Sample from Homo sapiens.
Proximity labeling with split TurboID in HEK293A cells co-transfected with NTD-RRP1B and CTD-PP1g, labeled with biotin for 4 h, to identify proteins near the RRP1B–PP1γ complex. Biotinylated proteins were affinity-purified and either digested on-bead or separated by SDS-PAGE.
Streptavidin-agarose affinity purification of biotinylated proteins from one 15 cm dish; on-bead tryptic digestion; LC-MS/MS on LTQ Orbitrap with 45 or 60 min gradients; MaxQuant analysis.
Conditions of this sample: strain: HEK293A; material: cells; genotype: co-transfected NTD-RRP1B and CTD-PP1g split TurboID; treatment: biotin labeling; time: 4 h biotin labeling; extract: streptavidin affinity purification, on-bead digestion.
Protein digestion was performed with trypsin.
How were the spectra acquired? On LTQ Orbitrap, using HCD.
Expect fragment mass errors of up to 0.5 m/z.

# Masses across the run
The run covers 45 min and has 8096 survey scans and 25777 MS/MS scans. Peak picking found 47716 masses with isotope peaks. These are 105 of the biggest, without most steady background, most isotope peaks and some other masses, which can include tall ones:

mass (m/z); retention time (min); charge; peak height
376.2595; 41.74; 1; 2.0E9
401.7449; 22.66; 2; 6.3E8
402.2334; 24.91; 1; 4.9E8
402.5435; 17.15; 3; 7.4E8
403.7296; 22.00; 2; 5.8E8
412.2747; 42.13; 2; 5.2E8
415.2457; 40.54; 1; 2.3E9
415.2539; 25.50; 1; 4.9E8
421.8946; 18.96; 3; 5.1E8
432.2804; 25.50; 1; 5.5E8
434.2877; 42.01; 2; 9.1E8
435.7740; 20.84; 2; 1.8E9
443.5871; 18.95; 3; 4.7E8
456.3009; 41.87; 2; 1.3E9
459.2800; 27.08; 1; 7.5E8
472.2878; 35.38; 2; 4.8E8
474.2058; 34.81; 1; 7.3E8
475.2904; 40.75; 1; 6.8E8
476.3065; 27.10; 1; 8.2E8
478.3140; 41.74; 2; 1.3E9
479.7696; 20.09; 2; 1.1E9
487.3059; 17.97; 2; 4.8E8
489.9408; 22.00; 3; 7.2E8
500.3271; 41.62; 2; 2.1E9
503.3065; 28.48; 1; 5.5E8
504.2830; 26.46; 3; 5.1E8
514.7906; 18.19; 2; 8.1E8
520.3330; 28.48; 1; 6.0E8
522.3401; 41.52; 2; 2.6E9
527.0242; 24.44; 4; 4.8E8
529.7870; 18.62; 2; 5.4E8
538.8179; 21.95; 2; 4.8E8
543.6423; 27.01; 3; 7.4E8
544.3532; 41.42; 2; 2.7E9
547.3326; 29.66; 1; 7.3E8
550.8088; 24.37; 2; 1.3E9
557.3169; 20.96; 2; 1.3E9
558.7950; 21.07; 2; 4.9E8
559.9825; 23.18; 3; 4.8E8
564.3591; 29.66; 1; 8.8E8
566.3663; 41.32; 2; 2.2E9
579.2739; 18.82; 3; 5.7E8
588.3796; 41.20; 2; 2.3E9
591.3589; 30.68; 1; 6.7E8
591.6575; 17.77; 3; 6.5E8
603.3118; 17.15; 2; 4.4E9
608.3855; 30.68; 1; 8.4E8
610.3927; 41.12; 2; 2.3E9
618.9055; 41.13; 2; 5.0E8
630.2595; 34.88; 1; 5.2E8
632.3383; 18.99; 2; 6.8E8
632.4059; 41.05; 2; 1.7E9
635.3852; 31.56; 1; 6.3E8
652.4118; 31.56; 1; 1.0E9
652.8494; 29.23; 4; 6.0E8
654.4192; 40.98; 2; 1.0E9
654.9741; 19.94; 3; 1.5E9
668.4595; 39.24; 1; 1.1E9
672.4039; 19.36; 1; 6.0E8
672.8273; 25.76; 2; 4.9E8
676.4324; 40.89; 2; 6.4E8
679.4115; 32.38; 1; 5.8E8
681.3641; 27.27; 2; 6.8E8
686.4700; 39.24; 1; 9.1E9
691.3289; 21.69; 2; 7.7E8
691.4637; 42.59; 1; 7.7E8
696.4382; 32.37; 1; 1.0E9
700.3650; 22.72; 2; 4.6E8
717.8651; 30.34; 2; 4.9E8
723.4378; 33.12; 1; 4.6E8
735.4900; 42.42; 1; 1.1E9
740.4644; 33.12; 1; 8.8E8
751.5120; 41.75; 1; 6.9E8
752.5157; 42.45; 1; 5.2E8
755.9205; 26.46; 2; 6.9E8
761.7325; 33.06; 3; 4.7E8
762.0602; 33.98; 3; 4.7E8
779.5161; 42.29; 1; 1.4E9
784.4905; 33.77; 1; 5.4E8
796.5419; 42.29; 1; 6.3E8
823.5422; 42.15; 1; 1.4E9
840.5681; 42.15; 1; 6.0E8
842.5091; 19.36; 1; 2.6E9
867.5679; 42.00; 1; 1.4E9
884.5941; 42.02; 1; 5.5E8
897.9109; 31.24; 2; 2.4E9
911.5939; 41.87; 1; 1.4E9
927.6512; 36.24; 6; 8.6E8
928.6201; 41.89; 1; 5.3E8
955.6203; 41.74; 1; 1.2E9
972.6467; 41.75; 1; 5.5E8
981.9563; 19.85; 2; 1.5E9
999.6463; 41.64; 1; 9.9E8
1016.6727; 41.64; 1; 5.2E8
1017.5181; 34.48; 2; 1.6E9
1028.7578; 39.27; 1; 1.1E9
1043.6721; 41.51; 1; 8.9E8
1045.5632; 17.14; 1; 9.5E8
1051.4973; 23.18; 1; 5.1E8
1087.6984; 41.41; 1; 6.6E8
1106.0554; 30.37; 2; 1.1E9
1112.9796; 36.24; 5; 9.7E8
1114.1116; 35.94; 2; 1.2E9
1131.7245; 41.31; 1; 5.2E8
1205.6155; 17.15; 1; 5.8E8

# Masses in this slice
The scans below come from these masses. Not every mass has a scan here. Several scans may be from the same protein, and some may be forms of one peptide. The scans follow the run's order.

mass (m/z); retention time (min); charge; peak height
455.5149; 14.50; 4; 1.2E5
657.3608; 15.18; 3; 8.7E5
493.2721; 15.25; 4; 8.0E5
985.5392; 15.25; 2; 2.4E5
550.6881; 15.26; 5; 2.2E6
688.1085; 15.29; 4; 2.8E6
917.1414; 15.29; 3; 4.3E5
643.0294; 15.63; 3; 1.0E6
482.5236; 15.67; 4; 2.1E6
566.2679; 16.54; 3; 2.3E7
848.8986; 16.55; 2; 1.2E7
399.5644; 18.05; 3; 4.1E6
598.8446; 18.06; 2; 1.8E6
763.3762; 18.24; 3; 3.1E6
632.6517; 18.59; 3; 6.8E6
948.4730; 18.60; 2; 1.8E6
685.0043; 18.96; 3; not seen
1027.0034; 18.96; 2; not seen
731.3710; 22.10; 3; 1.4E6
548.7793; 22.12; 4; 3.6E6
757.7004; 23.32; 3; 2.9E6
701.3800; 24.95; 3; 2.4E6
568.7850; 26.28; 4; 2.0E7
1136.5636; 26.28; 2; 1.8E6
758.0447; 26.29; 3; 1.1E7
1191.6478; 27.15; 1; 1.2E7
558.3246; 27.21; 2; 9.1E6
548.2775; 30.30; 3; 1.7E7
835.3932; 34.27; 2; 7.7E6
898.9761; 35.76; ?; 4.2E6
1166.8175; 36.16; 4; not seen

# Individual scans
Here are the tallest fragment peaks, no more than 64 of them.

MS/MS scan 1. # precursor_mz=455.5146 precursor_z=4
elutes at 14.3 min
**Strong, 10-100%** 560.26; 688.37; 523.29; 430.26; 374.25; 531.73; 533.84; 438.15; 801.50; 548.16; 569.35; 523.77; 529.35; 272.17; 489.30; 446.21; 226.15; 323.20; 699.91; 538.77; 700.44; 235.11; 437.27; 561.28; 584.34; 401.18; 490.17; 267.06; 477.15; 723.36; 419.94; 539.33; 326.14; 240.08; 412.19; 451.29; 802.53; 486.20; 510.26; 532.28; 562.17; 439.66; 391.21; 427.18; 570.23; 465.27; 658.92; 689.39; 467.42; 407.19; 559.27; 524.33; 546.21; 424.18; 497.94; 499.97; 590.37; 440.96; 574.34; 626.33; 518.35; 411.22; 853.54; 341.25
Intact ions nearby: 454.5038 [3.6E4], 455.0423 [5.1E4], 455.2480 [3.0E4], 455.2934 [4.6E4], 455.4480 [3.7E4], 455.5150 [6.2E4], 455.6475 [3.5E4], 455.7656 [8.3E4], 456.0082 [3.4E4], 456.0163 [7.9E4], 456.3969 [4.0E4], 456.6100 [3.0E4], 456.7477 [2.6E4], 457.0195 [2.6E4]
Labelled peaks:
374.25 → y3 or b3
401.18 → y7^2
446.21 → b7^2
451.29 → precursor-H2O^4
465.27 → y8^2
489.30 → y4
510.26 → b8^2
533.84 → y9^2
560.26 → y5
561.28 → y5 M+1
590.37 → y10^2
658.92 → y11^2
688.37 → y6
689.39 → y6 M+1
723.36 → b12^2 or y12^2
801.50 → y7
802.53 → y7 M+1
853.54 → y14^2
Suggested sequence: ILM[Oxidation]EHIHKLKADKAR [secure, 99%]
Protein: Large ribosomal subunit protein eL19 (RPL19, P84098)

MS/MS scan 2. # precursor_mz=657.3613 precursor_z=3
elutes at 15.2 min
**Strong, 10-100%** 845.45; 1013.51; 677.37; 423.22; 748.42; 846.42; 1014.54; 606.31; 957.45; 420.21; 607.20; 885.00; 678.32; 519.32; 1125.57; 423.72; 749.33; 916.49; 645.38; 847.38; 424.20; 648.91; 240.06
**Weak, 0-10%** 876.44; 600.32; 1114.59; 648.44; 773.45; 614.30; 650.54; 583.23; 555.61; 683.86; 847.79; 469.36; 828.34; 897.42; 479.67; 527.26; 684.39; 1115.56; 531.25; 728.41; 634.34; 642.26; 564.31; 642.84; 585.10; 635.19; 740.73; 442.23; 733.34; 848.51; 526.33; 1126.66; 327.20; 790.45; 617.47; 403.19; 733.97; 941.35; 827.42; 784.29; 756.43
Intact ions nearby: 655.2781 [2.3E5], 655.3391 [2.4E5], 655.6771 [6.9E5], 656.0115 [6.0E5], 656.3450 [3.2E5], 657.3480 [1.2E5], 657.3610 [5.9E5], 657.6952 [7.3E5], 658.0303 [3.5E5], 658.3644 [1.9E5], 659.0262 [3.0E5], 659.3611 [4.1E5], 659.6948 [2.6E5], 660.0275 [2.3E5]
Labelled peaks:
403.19 → y4-NH3
420.21 → y4
423.22 → y9^2
442.23 → b4
519.32 → y5
583.23 → b6-NH3
600.32 → b6
606.31 → y6
677.37 → y7
678.32 → y7 M+1
728.41 → b7
748.42 → y8
749.33 → y8 M+1
827.42 → y9-H2O
845.45 → y9
846.42 → y9 M+1
916.49 → y10
957.45 → b9
1013.51 → y11
1014.54 → y11 M+1
1114.59 → y12
1115.56 → y12 M+1
1125.57 → b11
1126.66 → b11 M+1
Suggested sequence: ALKESAKQTPAPAASVTGSR [secure, 99%]
Protein: Proliferation marker protein Ki-67 (MKI67, P46013)

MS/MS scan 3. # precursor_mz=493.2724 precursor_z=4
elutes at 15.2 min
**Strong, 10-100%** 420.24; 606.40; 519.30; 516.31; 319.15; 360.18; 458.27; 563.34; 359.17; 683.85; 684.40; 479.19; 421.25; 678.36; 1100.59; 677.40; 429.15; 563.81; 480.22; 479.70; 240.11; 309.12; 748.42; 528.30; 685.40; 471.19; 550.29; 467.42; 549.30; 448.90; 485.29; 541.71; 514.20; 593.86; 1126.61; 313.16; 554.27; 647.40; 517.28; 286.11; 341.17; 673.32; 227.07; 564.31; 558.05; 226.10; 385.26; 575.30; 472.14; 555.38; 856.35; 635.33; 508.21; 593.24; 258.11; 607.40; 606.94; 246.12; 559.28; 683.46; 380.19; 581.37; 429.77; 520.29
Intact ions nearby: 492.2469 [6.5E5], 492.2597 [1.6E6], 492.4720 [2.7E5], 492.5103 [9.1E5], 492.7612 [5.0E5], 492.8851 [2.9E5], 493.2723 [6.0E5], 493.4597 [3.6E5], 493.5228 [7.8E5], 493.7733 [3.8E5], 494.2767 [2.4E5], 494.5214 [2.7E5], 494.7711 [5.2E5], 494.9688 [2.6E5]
The same neutral mass as scan 2, in a different charge state and at about the same time. Shared peaks include scan 2's y4, y5, y6, y7 and y8.
Labelled peaks:
313.16 → b3
319.15 → y3
420.24 → y4
421.25 → y4 M+1
519.30 → y5
520.29 → y5 M+1
528.30 → b10^2
558.05 → y12^2
563.34 → b11^2
606.40 → y6
647.40 → b13^2
677.40 → y7
748.42 → y8
Suggested sequence: ALKESAKQTPAPAASVTGSR [secure, 99%]
Protein: Proliferation marker protein Ki-67 (MKI67, P46013)

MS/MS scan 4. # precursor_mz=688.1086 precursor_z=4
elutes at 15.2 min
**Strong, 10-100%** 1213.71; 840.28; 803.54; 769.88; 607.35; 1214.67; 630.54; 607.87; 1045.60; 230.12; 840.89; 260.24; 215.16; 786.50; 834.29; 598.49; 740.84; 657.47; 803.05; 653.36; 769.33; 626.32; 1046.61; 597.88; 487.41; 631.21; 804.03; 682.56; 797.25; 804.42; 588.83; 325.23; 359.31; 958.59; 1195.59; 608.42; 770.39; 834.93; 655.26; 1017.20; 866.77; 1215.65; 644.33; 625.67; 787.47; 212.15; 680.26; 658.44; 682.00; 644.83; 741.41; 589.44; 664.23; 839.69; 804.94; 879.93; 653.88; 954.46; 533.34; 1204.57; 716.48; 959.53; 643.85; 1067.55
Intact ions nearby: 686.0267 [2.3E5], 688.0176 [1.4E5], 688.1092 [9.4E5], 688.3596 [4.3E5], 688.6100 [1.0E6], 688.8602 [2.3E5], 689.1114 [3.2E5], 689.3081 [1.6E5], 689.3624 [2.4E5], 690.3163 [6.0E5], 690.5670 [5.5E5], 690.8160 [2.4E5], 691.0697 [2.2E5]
Labelled peaks:
215.16 → b2
260.24 → y2
325.23 → b3-H2O
359.31 → y3
487.41 → y4
607.35 → y12^2
657.47 → y6
716.48 → b7
769.33 → b14^2 or y22^3
786.50 → y7
787.47 → y7 M+1
803.54 → b8 or y23^3
958.59 → y9
959.53 → y9 M+1
1045.60 → y10
1046.61 → y10 M+1
1204.57 → y23^2
1213.71 → y12
1214.67 → y12 M+1
Suggested sequence: LTQTSGQSTHTHKEPASGDEGIKVLK [secure, 99%]
Protein: Proliferation marker protein Ki-67 (MKI67, P46013)

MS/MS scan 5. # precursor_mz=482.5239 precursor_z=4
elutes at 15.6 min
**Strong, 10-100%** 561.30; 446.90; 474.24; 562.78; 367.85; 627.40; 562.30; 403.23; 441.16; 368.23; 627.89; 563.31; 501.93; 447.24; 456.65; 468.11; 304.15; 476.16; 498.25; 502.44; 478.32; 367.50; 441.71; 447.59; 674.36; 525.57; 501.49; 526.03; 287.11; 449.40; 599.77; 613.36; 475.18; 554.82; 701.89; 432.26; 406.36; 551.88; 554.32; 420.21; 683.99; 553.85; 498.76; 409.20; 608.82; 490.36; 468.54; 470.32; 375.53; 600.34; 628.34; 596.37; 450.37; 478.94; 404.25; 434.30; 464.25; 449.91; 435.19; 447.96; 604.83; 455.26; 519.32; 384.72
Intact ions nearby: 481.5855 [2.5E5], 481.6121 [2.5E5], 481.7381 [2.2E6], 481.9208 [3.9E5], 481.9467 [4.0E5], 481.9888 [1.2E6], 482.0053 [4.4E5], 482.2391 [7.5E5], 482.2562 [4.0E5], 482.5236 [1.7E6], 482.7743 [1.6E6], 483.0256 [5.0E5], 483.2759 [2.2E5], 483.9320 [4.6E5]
Labelled peaks:
287.11 → y2-NH3
304.15 → y2
403.23 → y3
404.25 → y3 M+1
474.24 → y4
475.18 → y4 M+1
561.30 → y5
562.30 → y5 M+1
562.78 → b9^2
627.40 → b10^2
674.36 → y6
683.99 → b11^2
Suggested sequence: TRPRKEVKEELSAVER [secure, 99%]
Protein: Proliferation marker protein Ki-67 (MKI67, P46013)

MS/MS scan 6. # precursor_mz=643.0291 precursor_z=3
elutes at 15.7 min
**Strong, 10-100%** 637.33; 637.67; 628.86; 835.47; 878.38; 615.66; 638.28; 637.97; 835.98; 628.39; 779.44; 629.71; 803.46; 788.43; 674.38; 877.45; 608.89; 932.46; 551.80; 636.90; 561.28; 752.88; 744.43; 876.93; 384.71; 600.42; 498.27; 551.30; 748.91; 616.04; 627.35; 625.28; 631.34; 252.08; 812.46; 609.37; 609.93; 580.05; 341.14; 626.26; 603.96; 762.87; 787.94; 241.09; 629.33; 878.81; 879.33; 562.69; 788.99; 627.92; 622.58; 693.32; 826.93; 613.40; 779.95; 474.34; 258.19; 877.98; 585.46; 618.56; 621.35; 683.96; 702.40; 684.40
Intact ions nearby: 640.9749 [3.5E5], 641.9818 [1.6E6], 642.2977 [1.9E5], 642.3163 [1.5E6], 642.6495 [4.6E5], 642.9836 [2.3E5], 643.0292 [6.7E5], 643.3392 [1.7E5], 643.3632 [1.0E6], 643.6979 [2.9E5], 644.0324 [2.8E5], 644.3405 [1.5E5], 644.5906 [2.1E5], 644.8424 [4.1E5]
The same neutral mass as scan 5, at another charge and at about the same time. Shared peaks include that scan's b9^2, b10^2, b11^2, y4, y5 and y6.
Labelled peaks:
258.19 → b2
474.34 → y4
498.27 → b8^2
561.28 → y5
562.69 → b9^2
618.56 → b10-H2O^2
621.35 → b5-H2O
627.35 → b10^2
637.33 → precursor-H2O^3
674.38 → y6
683.96 → b11^2
762.87 → b13^2
803.46 → y7
812.46 → b14^2
835.47 → y14^2
877.45 → b15^2
932.46 → y8
Suggested sequence: TRPRKEVKEELSAVER [secure, 99%]
Protein: Proliferation marker protein Ki-67 (MKI67, P46013)

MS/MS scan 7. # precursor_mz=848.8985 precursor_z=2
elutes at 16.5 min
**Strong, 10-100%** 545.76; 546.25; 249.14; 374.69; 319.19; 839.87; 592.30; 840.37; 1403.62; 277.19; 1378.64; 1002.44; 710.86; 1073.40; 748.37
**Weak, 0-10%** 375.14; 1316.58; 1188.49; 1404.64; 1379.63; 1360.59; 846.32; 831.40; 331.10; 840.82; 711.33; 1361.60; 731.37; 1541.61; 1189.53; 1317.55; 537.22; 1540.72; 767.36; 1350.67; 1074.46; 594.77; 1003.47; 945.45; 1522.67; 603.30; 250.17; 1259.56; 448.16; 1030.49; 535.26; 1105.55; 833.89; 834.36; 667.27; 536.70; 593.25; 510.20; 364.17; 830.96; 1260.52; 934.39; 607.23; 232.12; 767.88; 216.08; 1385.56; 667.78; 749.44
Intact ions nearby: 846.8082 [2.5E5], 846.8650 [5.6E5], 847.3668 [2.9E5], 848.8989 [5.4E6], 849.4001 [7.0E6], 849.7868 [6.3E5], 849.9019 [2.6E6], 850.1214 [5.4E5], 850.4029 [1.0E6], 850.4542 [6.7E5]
Labelled peaks:
232.12 → y2
249.14 → a2
277.19 → b2
319.19 → y3
364.17 → b3
448.16 → y4
510.20 → y10^2
535.26 → y5
545.76 → y11^2
592.30 → y6
593.25 → y6 M+1
603.30 → y12^2
607.23 → b6
667.27 → y14^2
710.86 → y15^2
731.37 → y7-NH3
748.37 → y7
749.44 → y7 M+1
767.36 → y16^2
834.36 → b9
839.87 → precursor-H2O^2
846.32 → y8-NH3
945.45 → y9-NH3
1002.44 → y10-NH3
1003.47 → y10-NH3 M+1
1105.55 → b11
1188.49 → y12-NH3
1189.53 → y12-NH3 M+1
1259.56 → y13-NH3
1260.52 → y13-NH3 M+1
1316.58 → y14-NH3
1317.55 → y14-NH3 M+1
1350.67 → a14
1360.59 → b14-H2O
1378.64 → b14
1379.63 → b14 M+1
1403.62 → y15-NH3
1404.64 → y15-NH3 M+1
1522.67 → b16
Suggested sequence: YLSGADAGVDRGSESGR [secure, 99%]
Protein: BUD13 homolog (BUD13, Q9BRD0)

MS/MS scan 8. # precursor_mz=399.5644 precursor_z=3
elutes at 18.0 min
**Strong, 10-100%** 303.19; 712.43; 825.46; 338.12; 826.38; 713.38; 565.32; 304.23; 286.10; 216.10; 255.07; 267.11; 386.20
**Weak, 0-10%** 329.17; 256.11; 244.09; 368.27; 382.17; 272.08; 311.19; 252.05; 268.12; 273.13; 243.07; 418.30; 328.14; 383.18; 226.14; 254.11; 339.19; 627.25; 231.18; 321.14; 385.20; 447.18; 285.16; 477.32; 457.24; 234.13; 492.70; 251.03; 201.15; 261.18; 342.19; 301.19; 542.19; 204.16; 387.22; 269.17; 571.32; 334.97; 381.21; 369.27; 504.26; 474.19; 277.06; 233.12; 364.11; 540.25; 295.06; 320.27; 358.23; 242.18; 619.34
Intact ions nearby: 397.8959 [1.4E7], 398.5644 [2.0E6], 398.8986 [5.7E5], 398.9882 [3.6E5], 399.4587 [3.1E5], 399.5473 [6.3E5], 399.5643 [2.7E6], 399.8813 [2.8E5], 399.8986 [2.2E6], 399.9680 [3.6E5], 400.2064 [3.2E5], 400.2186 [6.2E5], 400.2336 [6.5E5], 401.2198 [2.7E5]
Labelled peaks:
216.10 → a3
226.14 → b3-H2O
244.09 → b3
285.16 → y2-H2O
286.10 → y2-NH3
303.19 → y2
418.30 → y3
477.32 → y7^2
565.32 → y4
712.43 → y5
713.38 → y5 M+1
825.46 → y6
826.38 → y6 M+1
Suggested sequence: VGSKLFFDKR [secure, 99%]
Protein: Eukaryotic translation initiation factor 3 subunit D (EIF3D, O15371)

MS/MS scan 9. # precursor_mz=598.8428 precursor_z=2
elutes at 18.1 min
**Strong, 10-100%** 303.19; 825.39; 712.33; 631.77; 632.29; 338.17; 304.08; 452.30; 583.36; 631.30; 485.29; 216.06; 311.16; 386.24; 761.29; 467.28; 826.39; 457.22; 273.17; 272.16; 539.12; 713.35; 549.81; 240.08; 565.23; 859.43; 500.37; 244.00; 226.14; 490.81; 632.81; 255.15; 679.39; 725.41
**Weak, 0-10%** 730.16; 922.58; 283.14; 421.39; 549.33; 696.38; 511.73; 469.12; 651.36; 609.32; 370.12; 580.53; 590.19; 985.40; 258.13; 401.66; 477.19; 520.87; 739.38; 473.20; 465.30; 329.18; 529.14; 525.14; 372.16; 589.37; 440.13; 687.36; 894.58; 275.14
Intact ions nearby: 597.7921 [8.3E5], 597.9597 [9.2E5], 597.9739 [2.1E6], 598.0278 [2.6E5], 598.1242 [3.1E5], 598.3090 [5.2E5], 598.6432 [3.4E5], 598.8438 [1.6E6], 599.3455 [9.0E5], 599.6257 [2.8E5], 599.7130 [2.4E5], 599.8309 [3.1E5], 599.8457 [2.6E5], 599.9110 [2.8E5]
Same neutral mass as scan 8, in a different charge state and at about the same time. The peaks in common include that scan's b3, y2, y4, y5, y6 and y7^2.
Labelled peaks:
216.06 → a3
226.14 → b3-H2O
244.00 → b3
303.19 → y2
372.16 → b4
467.28 → b5-H2O
477.19 → y7^2
485.29 → b5
520.87 → y8^2
549.33 → y9^2
565.23 → y4
632.29 → b6
712.33 → y5
713.35 → y5 M+1
761.29 → b7-H2O
825.39 → y6
826.39 → y6 M+1
894.58 → b8
Suggested sequence: VGSKLFFDKR [secure, 99%]
Protein: Eukaryotic translation initiation factor 3 subunit D (EIF3D, O15371)

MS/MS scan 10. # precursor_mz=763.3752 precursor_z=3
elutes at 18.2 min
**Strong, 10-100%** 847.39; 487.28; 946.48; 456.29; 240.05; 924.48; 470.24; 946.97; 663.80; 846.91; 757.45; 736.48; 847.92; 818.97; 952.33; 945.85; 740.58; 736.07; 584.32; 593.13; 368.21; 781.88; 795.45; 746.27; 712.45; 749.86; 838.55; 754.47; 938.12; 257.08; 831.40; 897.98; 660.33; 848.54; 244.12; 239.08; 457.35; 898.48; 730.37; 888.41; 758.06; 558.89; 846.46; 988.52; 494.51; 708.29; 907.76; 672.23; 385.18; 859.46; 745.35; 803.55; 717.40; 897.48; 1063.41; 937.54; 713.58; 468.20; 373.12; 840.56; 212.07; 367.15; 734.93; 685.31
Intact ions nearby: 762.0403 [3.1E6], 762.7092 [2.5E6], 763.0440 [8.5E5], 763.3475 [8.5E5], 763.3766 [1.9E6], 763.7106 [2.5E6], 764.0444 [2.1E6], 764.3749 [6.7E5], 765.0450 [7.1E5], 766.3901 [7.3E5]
Labelled peaks:
239.08 → b2-H2O
257.08 → b2
367.15 → b3-H2O or y9-H2O^3
373.12 → y9^3
385.18 → b3
456.29 → y4
457.35 → y4 M+1
558.89 → y9^2
584.32 → y5
660.33 → y11^2
708.29 → b6-H2O or y12-H2O^2
712.45 → y6
717.40 → y12^2
757.45 → precursor-H2O^3
781.88 → y13^2
831.40 → y14^2
859.46 → y7
888.41 → y15^2
952.33 → y16^2 or b8-H2O
988.52 → y8
Suggested sequence: QQQQNVEDAMKEM[Oxidation]QKPLAR [secure, 99%]
Protein: BUD13 homolog (BUD13, Q9BRD0)

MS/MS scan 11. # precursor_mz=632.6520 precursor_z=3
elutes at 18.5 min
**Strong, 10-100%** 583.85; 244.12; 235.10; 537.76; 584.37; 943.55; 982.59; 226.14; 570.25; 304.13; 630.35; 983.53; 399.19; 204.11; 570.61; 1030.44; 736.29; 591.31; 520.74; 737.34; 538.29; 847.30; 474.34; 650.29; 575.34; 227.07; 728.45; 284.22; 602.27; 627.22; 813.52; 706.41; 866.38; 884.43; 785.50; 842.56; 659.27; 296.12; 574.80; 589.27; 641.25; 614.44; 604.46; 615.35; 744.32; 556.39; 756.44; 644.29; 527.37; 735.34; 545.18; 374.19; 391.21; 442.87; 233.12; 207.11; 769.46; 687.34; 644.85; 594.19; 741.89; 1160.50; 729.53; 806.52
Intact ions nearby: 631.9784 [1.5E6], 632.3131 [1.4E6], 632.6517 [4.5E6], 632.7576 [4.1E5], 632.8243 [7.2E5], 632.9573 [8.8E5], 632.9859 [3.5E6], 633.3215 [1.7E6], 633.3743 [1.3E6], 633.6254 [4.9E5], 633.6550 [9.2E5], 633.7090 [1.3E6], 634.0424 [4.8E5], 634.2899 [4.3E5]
Labelled peaks:
226.14 → y2-H2O
244.12 → y2
374.19 → y3-NH3
391.21 → y3
537.76 → y14^3
570.25 → y15^3
591.31 → y5
644.29 → y12^2 or b12-H2O^2
728.45 → y6
744.32 → b14-H2O^2
866.38 → b7
943.55 → y9
1030.44 → y10
Suggested sequence: TSPHWKESGASHLSFPK [secure, 99%]
Protein: BUD13 homolog (BUD13, Q9BRD0)

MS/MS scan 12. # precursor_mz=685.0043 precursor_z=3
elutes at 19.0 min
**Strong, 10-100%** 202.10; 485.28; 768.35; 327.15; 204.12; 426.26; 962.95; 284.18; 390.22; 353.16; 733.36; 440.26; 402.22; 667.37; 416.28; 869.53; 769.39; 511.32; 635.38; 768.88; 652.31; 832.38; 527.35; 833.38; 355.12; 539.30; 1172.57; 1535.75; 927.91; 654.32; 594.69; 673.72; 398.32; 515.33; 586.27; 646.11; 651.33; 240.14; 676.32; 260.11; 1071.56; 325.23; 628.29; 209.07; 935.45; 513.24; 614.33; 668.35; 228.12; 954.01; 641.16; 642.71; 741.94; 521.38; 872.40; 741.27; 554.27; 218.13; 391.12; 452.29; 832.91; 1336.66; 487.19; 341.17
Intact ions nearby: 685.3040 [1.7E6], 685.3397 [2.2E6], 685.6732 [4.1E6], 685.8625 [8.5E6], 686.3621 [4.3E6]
Labelled peaks:
204.12 → y2
390.22 → y3
391.12 → y3 M+1
440.26 → b4-NH3
521.38 → b9-H2O^2
554.27 → b5-H2O
594.69 → b10^2
651.33 → b11^2
741.27 → y12^2
768.35 → b13^2
832.38 → b14^2
927.91 → y15^2
954.01 → b16^2 or y16-H2O^2
962.95 → y16^2
1535.75 → b13
Suggested sequence: KAEKDSERDELYAQWGK [secure, 99%]
Protein: BUD13 homolog (BUD13, Q9BRD0)

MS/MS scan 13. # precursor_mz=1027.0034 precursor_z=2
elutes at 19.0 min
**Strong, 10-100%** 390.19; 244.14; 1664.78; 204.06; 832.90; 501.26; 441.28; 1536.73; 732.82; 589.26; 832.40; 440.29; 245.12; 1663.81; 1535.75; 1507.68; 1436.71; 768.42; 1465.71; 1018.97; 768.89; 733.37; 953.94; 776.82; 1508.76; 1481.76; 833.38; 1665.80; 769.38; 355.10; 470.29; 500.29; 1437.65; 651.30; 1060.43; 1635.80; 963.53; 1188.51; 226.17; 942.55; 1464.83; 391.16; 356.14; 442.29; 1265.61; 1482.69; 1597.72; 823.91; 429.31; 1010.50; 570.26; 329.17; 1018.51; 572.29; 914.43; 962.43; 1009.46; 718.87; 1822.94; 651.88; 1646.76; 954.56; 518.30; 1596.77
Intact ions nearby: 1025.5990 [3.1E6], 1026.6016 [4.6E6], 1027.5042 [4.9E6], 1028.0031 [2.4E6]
The same neutral mass as scan 12, in a different charge state and at about the same time. Shared peaks include that scan's b11^2, b13, b13^2, y2 and y3.
Labelled peaks:
204.06 → y2
329.17 → b3
390.19 → y3
391.16 → y3 M+1
429.31 → a4
440.29 → b4-NH3
500.29 → y4-H2O
501.26 → y4-NH3
518.30 → y4
572.29 → b5
589.26 → y5
651.30 → b11^2
732.82 → b12^2
768.42 → b13^2
832.90 → b14^2
953.94 → b16^2 or y16-H2O^2
1018.97 → precursor-NH3^2
1188.51 → b10
1265.61 → y10
1464.83 → b12
1481.76 → y12
1482.69 → y12 M+1
1535.75 → b13
1536.73 → b13 M+1
1596.77 → y13
1597.72 → y13 M+1
1635.80 → a14
1646.76 → b14-NH3
1663.81 → b14
Suggested sequence: KAEKDSERDELYAQWGK [secure, 99%]
Protein: BUD13 homolog (BUD13, Q9BRD0)

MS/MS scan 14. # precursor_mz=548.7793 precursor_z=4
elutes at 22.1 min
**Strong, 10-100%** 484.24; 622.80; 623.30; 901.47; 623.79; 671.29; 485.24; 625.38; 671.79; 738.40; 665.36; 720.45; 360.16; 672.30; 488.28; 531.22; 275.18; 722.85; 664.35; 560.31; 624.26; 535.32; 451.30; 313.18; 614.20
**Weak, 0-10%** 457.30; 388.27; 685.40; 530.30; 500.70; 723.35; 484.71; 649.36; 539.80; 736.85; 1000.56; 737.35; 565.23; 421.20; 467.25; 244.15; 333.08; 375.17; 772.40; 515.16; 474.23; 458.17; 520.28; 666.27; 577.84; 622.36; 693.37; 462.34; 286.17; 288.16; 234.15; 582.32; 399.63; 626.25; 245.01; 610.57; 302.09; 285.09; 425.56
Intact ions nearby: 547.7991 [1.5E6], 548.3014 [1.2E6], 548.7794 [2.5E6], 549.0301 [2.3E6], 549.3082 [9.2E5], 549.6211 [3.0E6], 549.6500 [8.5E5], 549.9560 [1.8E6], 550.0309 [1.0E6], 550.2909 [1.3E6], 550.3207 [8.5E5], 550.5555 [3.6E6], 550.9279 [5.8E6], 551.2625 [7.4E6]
Labelled peaks:
275.18 → y2
388.27 → y3
530.30 → b4
535.32 → y4
565.23 → b9^2
622.80 → b10^2
625.38 → y11^2
649.36 → y5
671.29 → b11^2
720.45 → y6
736.85 → b12^2
772.40 → b13^2
Suggested sequence: MLREQEREGDPMANFIKK [secure, 99%]
Protein: BUD13 homolog (BUD13, Q9BRD0)

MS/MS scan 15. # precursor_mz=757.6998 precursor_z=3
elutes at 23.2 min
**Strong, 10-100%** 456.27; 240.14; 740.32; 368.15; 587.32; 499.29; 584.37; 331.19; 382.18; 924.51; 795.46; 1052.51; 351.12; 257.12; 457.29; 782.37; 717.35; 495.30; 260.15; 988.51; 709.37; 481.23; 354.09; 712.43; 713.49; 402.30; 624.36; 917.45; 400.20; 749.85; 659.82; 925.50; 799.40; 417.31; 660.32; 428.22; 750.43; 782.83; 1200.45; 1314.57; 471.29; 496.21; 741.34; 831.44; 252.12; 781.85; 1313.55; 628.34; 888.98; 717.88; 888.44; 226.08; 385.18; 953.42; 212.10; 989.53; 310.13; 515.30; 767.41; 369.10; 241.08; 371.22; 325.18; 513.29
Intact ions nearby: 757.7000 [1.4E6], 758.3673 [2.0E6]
Relative to scan 10, the neutral mass is about 17.03 Da lighter. Shared peaks include scan 10's y4, y5, y6, y8, y12^2, y13^2, y14^2 and y15^2. Shifted by that mass: that scan's b2 to 240.14, b3 to 368.15.
Labelled peaks:
212.10 → a2
240.14 → b2
351.12 → b3-NH3
368.15 → b3
369.10 → b3 M+1
456.27 → y4
457.29 → y4 M+1
584.37 → y5
624.36 → y10^2
659.82 → y11^2
709.37 → b6
712.43 → y6
717.35 → y12^2
782.37 → y13^2
831.44 → y14^2
888.44 → y15^2
953.42 → b8
988.51 → y8
989.53 → y8 M+1
Suggested sequence: [Gln->pyro-Glu]-QQQQNVEDAMKEM[Oxidation]QKPLAR [favoured, 80%]; or [Gln->pyro-Glu]-QQQQNVEDAM[Oxidation]KEMQKPLAR [outside chance, 15%]
Protein: BUD13 homolog (BUD13, Q9BRD0)

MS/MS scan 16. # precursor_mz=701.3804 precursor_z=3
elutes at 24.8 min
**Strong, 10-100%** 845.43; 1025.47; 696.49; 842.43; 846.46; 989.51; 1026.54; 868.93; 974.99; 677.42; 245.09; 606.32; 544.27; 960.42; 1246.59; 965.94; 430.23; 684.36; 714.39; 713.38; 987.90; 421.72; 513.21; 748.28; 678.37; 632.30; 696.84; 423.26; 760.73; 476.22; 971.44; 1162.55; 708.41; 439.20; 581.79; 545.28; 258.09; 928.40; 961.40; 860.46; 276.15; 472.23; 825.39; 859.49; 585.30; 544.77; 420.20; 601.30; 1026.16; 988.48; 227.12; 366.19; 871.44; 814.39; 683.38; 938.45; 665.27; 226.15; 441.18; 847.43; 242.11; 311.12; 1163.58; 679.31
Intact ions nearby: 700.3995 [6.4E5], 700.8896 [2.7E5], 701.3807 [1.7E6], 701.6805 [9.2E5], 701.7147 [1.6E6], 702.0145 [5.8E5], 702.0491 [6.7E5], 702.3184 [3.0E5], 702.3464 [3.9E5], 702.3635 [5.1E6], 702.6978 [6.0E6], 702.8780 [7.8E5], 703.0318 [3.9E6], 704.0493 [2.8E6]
Labelled peaks:
245.09 → y2-NH3
420.20 → y4
423.26 → y9^2
476.22 → b4
606.32 → y6
632.30 → a6
677.42 → y7
748.28 → y8
814.39 → y16^2
842.43 → b16^2
845.43 → y9
846.46 → y9 M+1
960.42 → y10
961.40 → y10 M+1
Suggested sequence: AFKESPKQILDPAASVTGSR [probable, 90%]
Protein: Proliferation marker protein Ki-67 (MKI67, P46013)

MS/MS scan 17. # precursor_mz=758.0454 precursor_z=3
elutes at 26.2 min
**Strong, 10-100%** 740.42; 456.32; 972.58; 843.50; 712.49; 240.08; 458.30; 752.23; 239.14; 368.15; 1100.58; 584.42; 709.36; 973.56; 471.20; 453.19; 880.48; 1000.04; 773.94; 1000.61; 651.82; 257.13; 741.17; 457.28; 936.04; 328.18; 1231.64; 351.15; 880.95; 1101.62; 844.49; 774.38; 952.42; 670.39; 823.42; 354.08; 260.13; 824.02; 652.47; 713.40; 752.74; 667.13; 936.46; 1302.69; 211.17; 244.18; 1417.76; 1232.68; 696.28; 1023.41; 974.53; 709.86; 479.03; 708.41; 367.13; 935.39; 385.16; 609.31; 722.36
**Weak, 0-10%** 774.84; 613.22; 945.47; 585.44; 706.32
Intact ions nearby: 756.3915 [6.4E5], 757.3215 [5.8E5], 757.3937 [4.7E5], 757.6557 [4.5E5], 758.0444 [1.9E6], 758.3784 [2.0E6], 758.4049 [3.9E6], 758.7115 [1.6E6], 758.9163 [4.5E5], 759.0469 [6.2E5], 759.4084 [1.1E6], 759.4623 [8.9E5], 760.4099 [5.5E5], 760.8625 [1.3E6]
Against scan 10, the neutral mass is about 15.99 Da lighter. Shared peaks include scan 10's b2, b3, y4, y5 and y6. Moved by the same mass, divided by the ion's charge: that scan's y7 to 843.50, y8 to 972.58, y13^2 to 773.94, y14^2 to 823.42, y15^2 to 880.48.
Labelled peaks:
239.14 → b2-H2O
240.08 → b2-NH3
257.13 → b2
368.15 → b3-NH3
385.16 → b3
456.32 → y4
457.28 → y4 M+1
584.42 → y5
585.44 → y5 M+1
609.31 → b5-H2O
651.82 → y11^2
706.32 → b12-H2O^2
708.41 → b6-H2O
709.36 → y12^2 or b6-NH3
712.49 → y6
713.40 → y6 M+1
752.23 → precursor-H2O^3
773.94 → y13^2
823.42 → y14^2
843.50 → y7
844.49 → y7 M+1
880.48 → y15^2
952.42 → b8-H2O
972.58 → y8
973.56 → y8 M+1
1100.58 → y9
1101.62 → y9 M+1
1231.64 → y10
1232.68 → y10 M+1
1302.69 → y11
1417.76 → y12
Suggested sequence: QQQQNVEDAMKEMQKPLAR [secure, 99%]
Protein: BUD13 homolog (BUD13, Q9BRD0)

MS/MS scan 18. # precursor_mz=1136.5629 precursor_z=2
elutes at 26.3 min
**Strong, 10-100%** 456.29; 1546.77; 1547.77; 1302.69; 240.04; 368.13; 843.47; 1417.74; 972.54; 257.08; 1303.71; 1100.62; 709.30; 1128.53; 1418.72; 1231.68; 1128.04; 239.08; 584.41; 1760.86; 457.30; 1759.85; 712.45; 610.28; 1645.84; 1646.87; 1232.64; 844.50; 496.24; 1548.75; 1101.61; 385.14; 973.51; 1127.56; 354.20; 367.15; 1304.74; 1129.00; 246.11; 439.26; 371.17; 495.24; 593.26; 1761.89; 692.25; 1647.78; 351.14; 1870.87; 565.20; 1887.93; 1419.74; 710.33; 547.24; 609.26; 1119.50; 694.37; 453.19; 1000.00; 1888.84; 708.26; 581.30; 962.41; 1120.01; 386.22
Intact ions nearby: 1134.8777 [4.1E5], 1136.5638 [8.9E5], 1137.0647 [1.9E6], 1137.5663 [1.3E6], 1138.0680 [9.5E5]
Same neutral mass as scan 17, at another charge and at about the same time. Shared peaks include scan 17's y5, y6, y7, y8, y9, y10, y11 and y12.
Labelled peaks:
239.08 → b2-H2O
240.04 → b2-NH3
246.11 → y2
257.08 → b2
367.15 → b3-H2O
368.13 → b3-NH3
385.14 → b3
439.26 → y4-NH3
456.29 → y4
457.30 → y4 M+1
495.24 → b4-H2O
496.24 → b4-NH3
584.41 → y5
609.26 → b5-H2O
610.28 → b5-NH3
694.37 → y6-H2O
708.26 → b6-H2O
709.30 → b6-NH3 or y12^2
712.45 → y6
843.47 → y7
844.50 → y7 M+1
972.54 → y8
973.51 → y8 M+1
1100.62 → y9
1101.61 → y9 M+1
1128.04 → precursor-H2O^2
1128.53 → precursor-NH3^2
1231.68 → y10
1232.64 → y10 M+1
1302.69 → y11
1303.71 → y11 M+1
1417.74 → y12
1418.72 → y12 M+1
1546.77 → y13
1547.77 → y13 M+1
1645.84 → y14
1646.87 → y14 M+1
1759.85 → y15
1760.86 → y15 M+1
1870.87 → y16-NH3
1887.93 → y16
1888.84 → y16 M+1
Suggested sequence: QQQQNVEDAMKEMQKPLAR [secure, 99%]
Protein: BUD13 homolog (BUD13, Q9BRD0)

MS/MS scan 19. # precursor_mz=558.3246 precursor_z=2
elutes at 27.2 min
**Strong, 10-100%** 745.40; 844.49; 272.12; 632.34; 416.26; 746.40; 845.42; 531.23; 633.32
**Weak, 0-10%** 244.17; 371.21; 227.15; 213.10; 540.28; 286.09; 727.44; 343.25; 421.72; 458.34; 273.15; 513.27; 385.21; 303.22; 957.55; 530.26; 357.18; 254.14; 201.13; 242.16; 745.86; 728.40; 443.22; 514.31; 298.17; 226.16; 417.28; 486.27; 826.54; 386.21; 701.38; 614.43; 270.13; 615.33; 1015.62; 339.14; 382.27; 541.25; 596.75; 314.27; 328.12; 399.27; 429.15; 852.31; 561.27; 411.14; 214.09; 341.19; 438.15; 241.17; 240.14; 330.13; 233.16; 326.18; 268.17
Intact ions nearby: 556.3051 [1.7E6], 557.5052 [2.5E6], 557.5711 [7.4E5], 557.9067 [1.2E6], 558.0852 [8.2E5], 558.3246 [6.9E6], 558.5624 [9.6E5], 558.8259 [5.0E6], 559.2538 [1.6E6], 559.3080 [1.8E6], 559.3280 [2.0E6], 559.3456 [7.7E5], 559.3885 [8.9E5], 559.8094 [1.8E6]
Labelled peaks:
244.17 → a3
254.14 → b3-H2O
272.12 → b3
286.09 → y2-NH3
303.22 → y2
343.25 → a4
371.21 → b4
399.27 → y3-NH3
416.26 → y3
417.28 → y3 M+1
513.27 → y4-H2O
531.23 → y4
632.34 → y5
633.32 → y5 M+1
727.44 → y6-H2O
745.40 → y6
826.54 → y7-H2O
844.49 → y7
845.42 → y7 M+1
957.55 → y8
Suggested sequence: TGLVLTDIQR [secure, 99%]
Protein: BUD13 homolog (BUD13, Q9BRD0)

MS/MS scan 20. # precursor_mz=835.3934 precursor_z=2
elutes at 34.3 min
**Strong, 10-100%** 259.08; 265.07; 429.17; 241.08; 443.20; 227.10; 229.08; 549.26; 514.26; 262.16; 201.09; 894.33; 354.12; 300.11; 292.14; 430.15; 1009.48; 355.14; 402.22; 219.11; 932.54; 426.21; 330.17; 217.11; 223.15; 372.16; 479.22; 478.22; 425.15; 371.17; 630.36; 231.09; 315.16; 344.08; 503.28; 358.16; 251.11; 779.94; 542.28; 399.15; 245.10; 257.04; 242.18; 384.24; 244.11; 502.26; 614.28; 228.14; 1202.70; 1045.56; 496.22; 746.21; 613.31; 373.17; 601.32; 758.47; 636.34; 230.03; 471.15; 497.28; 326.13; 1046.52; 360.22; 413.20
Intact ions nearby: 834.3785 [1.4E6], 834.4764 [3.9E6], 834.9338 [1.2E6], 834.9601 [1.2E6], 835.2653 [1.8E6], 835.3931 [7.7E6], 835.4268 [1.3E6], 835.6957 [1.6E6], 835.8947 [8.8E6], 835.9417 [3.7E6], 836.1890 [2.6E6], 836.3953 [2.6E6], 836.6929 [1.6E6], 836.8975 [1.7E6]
Labelled peaks:
265.07 → y2
300.11 → b3
429.17 → b4
542.28 → b5
613.31 → b6
894.33 → y7
Suggested sequence: AVEELAYKWSVEDM [probable, 90%]
Protein: BUD13 homolog (BUD13, Q9BRD0)

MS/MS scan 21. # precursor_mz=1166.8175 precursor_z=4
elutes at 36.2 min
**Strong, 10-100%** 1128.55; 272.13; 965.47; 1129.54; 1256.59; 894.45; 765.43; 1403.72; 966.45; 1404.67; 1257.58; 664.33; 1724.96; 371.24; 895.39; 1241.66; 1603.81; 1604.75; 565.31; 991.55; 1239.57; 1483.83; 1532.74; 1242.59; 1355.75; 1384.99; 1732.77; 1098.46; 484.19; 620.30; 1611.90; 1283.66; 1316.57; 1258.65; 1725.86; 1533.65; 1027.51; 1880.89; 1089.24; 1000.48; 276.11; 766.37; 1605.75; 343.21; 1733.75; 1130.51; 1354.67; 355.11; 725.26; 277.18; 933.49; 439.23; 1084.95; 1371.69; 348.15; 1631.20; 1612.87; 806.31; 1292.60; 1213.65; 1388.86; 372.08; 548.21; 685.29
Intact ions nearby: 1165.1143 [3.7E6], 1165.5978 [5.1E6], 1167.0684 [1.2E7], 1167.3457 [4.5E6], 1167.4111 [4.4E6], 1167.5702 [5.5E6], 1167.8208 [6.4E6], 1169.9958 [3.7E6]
Labelled peaks:
272.13 → b3
343.21 → a4
371.24 → b4
484.19 → b5
548.21 → y4-NH3
565.31 → y4
664.33 → y5
765.43 → y6
766.37 → y6 M+1
894.45 → y7
895.39 → y7 M+1
965.47 → y8
966.45 → y8 M+1
991.55 → b17^2
1128.55 → y9
1129.54 → y9 M+1
1239.57 → y10-NH3
1241.66 → b21^2
1256.59 → y10
1257.58 → y10 M+1
1292.60 → b22^2
1354.67 → b12
1403.72 → y11
1404.67 → y11 M+1
1532.74 → y12
1533.65 → y12 M+1
1603.81 → y13
1604.75 → y13 M+1
1611.90 → b14
1612.87 → b14 M+1
1631.20 → b28^2
1724.96 → b15
1725.86 → b15 M+1
1732.77 → y14
1733.75 → y14 M+1
Suggested sequence: TGLVLTDIQREQQELKEQDQETMAFEAEFQYAETVFRDK [secure, 99%]
Protein: BUD13 homolog (BUD13, Q9BRD0)

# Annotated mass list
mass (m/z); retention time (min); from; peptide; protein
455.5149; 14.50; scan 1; ILM[Oxidation]EHIHKLKADKAR; RPL19
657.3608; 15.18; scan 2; ALKESAKQTPAPAASVTGSR; MKI67
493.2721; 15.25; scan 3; ALKESAKQTPAPAASVTGSR; MKI67
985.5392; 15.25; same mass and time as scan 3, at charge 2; ALKESAKQTPAPAASVTGSR; MKI67
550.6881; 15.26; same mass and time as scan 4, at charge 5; LTQTSGQSTHTHKEPASGDEGIKVLK; MKI67
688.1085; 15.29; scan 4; LTQTSGQSTHTHKEPASGDEGIKVLK; MKI67
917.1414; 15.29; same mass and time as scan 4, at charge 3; LTQTSGQSTHTHKEPASGDEGIKVLK; MKI67
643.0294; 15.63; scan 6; TRPRKEVKEELSAVER; MKI67
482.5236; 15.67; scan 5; TRPRKEVKEELSAVER; MKI67
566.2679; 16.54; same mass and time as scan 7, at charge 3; YLSGADAGVDRGSESGR; BUD13
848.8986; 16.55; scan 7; YLSGADAGVDRGSESGR; BUD13
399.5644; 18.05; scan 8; VGSKLFFDKR; EIF3D
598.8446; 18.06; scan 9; VGSKLFFDKR; EIF3D
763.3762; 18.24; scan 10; QQQQNVEDAMKEM[Oxidation]QKPLAR; BUD13
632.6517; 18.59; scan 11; TSPHWKESGASHLSFPK; BUD13
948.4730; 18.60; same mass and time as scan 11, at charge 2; TSPHWKESGASHLSFPK; BUD13
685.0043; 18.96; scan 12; KAEKDSERDELYAQWGK; BUD13
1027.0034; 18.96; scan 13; KAEKDSERDELYAQWGK; BUD13
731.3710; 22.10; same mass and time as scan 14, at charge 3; MLREQEREGDPMANFIKK; BUD13
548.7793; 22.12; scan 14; MLREQEREGDPMANFIKK; BUD13
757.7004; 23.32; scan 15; [Gln->pyro-Glu]-QQQQNVEDAMKEM[Oxidation]QKPLAR (site uncertain); BUD13
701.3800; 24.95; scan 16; AFKESPKQILDPAASVTGSR; MKI67
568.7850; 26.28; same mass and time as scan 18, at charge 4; QQQQNVEDAMKEMQKPLAR; BUD13
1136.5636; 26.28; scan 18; QQQQNVEDAMKEMQKPLAR; BUD13
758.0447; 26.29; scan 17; QQQQNVEDAMKEMQKPLAR; BUD13
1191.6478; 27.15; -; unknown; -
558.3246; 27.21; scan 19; TGLVLTDIQR; BUD13
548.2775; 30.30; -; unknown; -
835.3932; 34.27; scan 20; AVEELAYKWSVEDM; BUD13
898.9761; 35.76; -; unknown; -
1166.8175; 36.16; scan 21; TGLVLTDIQREQQELKEQDQETMAFEAEFQYAETVFRDK; BUD13

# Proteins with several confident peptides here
- Scans 2, 3, 4, 5, 6 and 16: 4 peptides of Proliferation marker protein Ki-67 (MKI67, P46013). These scans cover residues 2524-2543, 2606-2647 and 2765-2784 of its 3256 residues.
- Scans 7, 10, 11, 12, 13, 14, 15, 17, 18, 19, 20 and 21: 8 peptides of BUD13 homolog (BUD13, Q9BRD0). These scans cover residues 16-32, 298-314, 428-466, 483-499, 506-524, 534-551 and 606-619 of its 619 residues.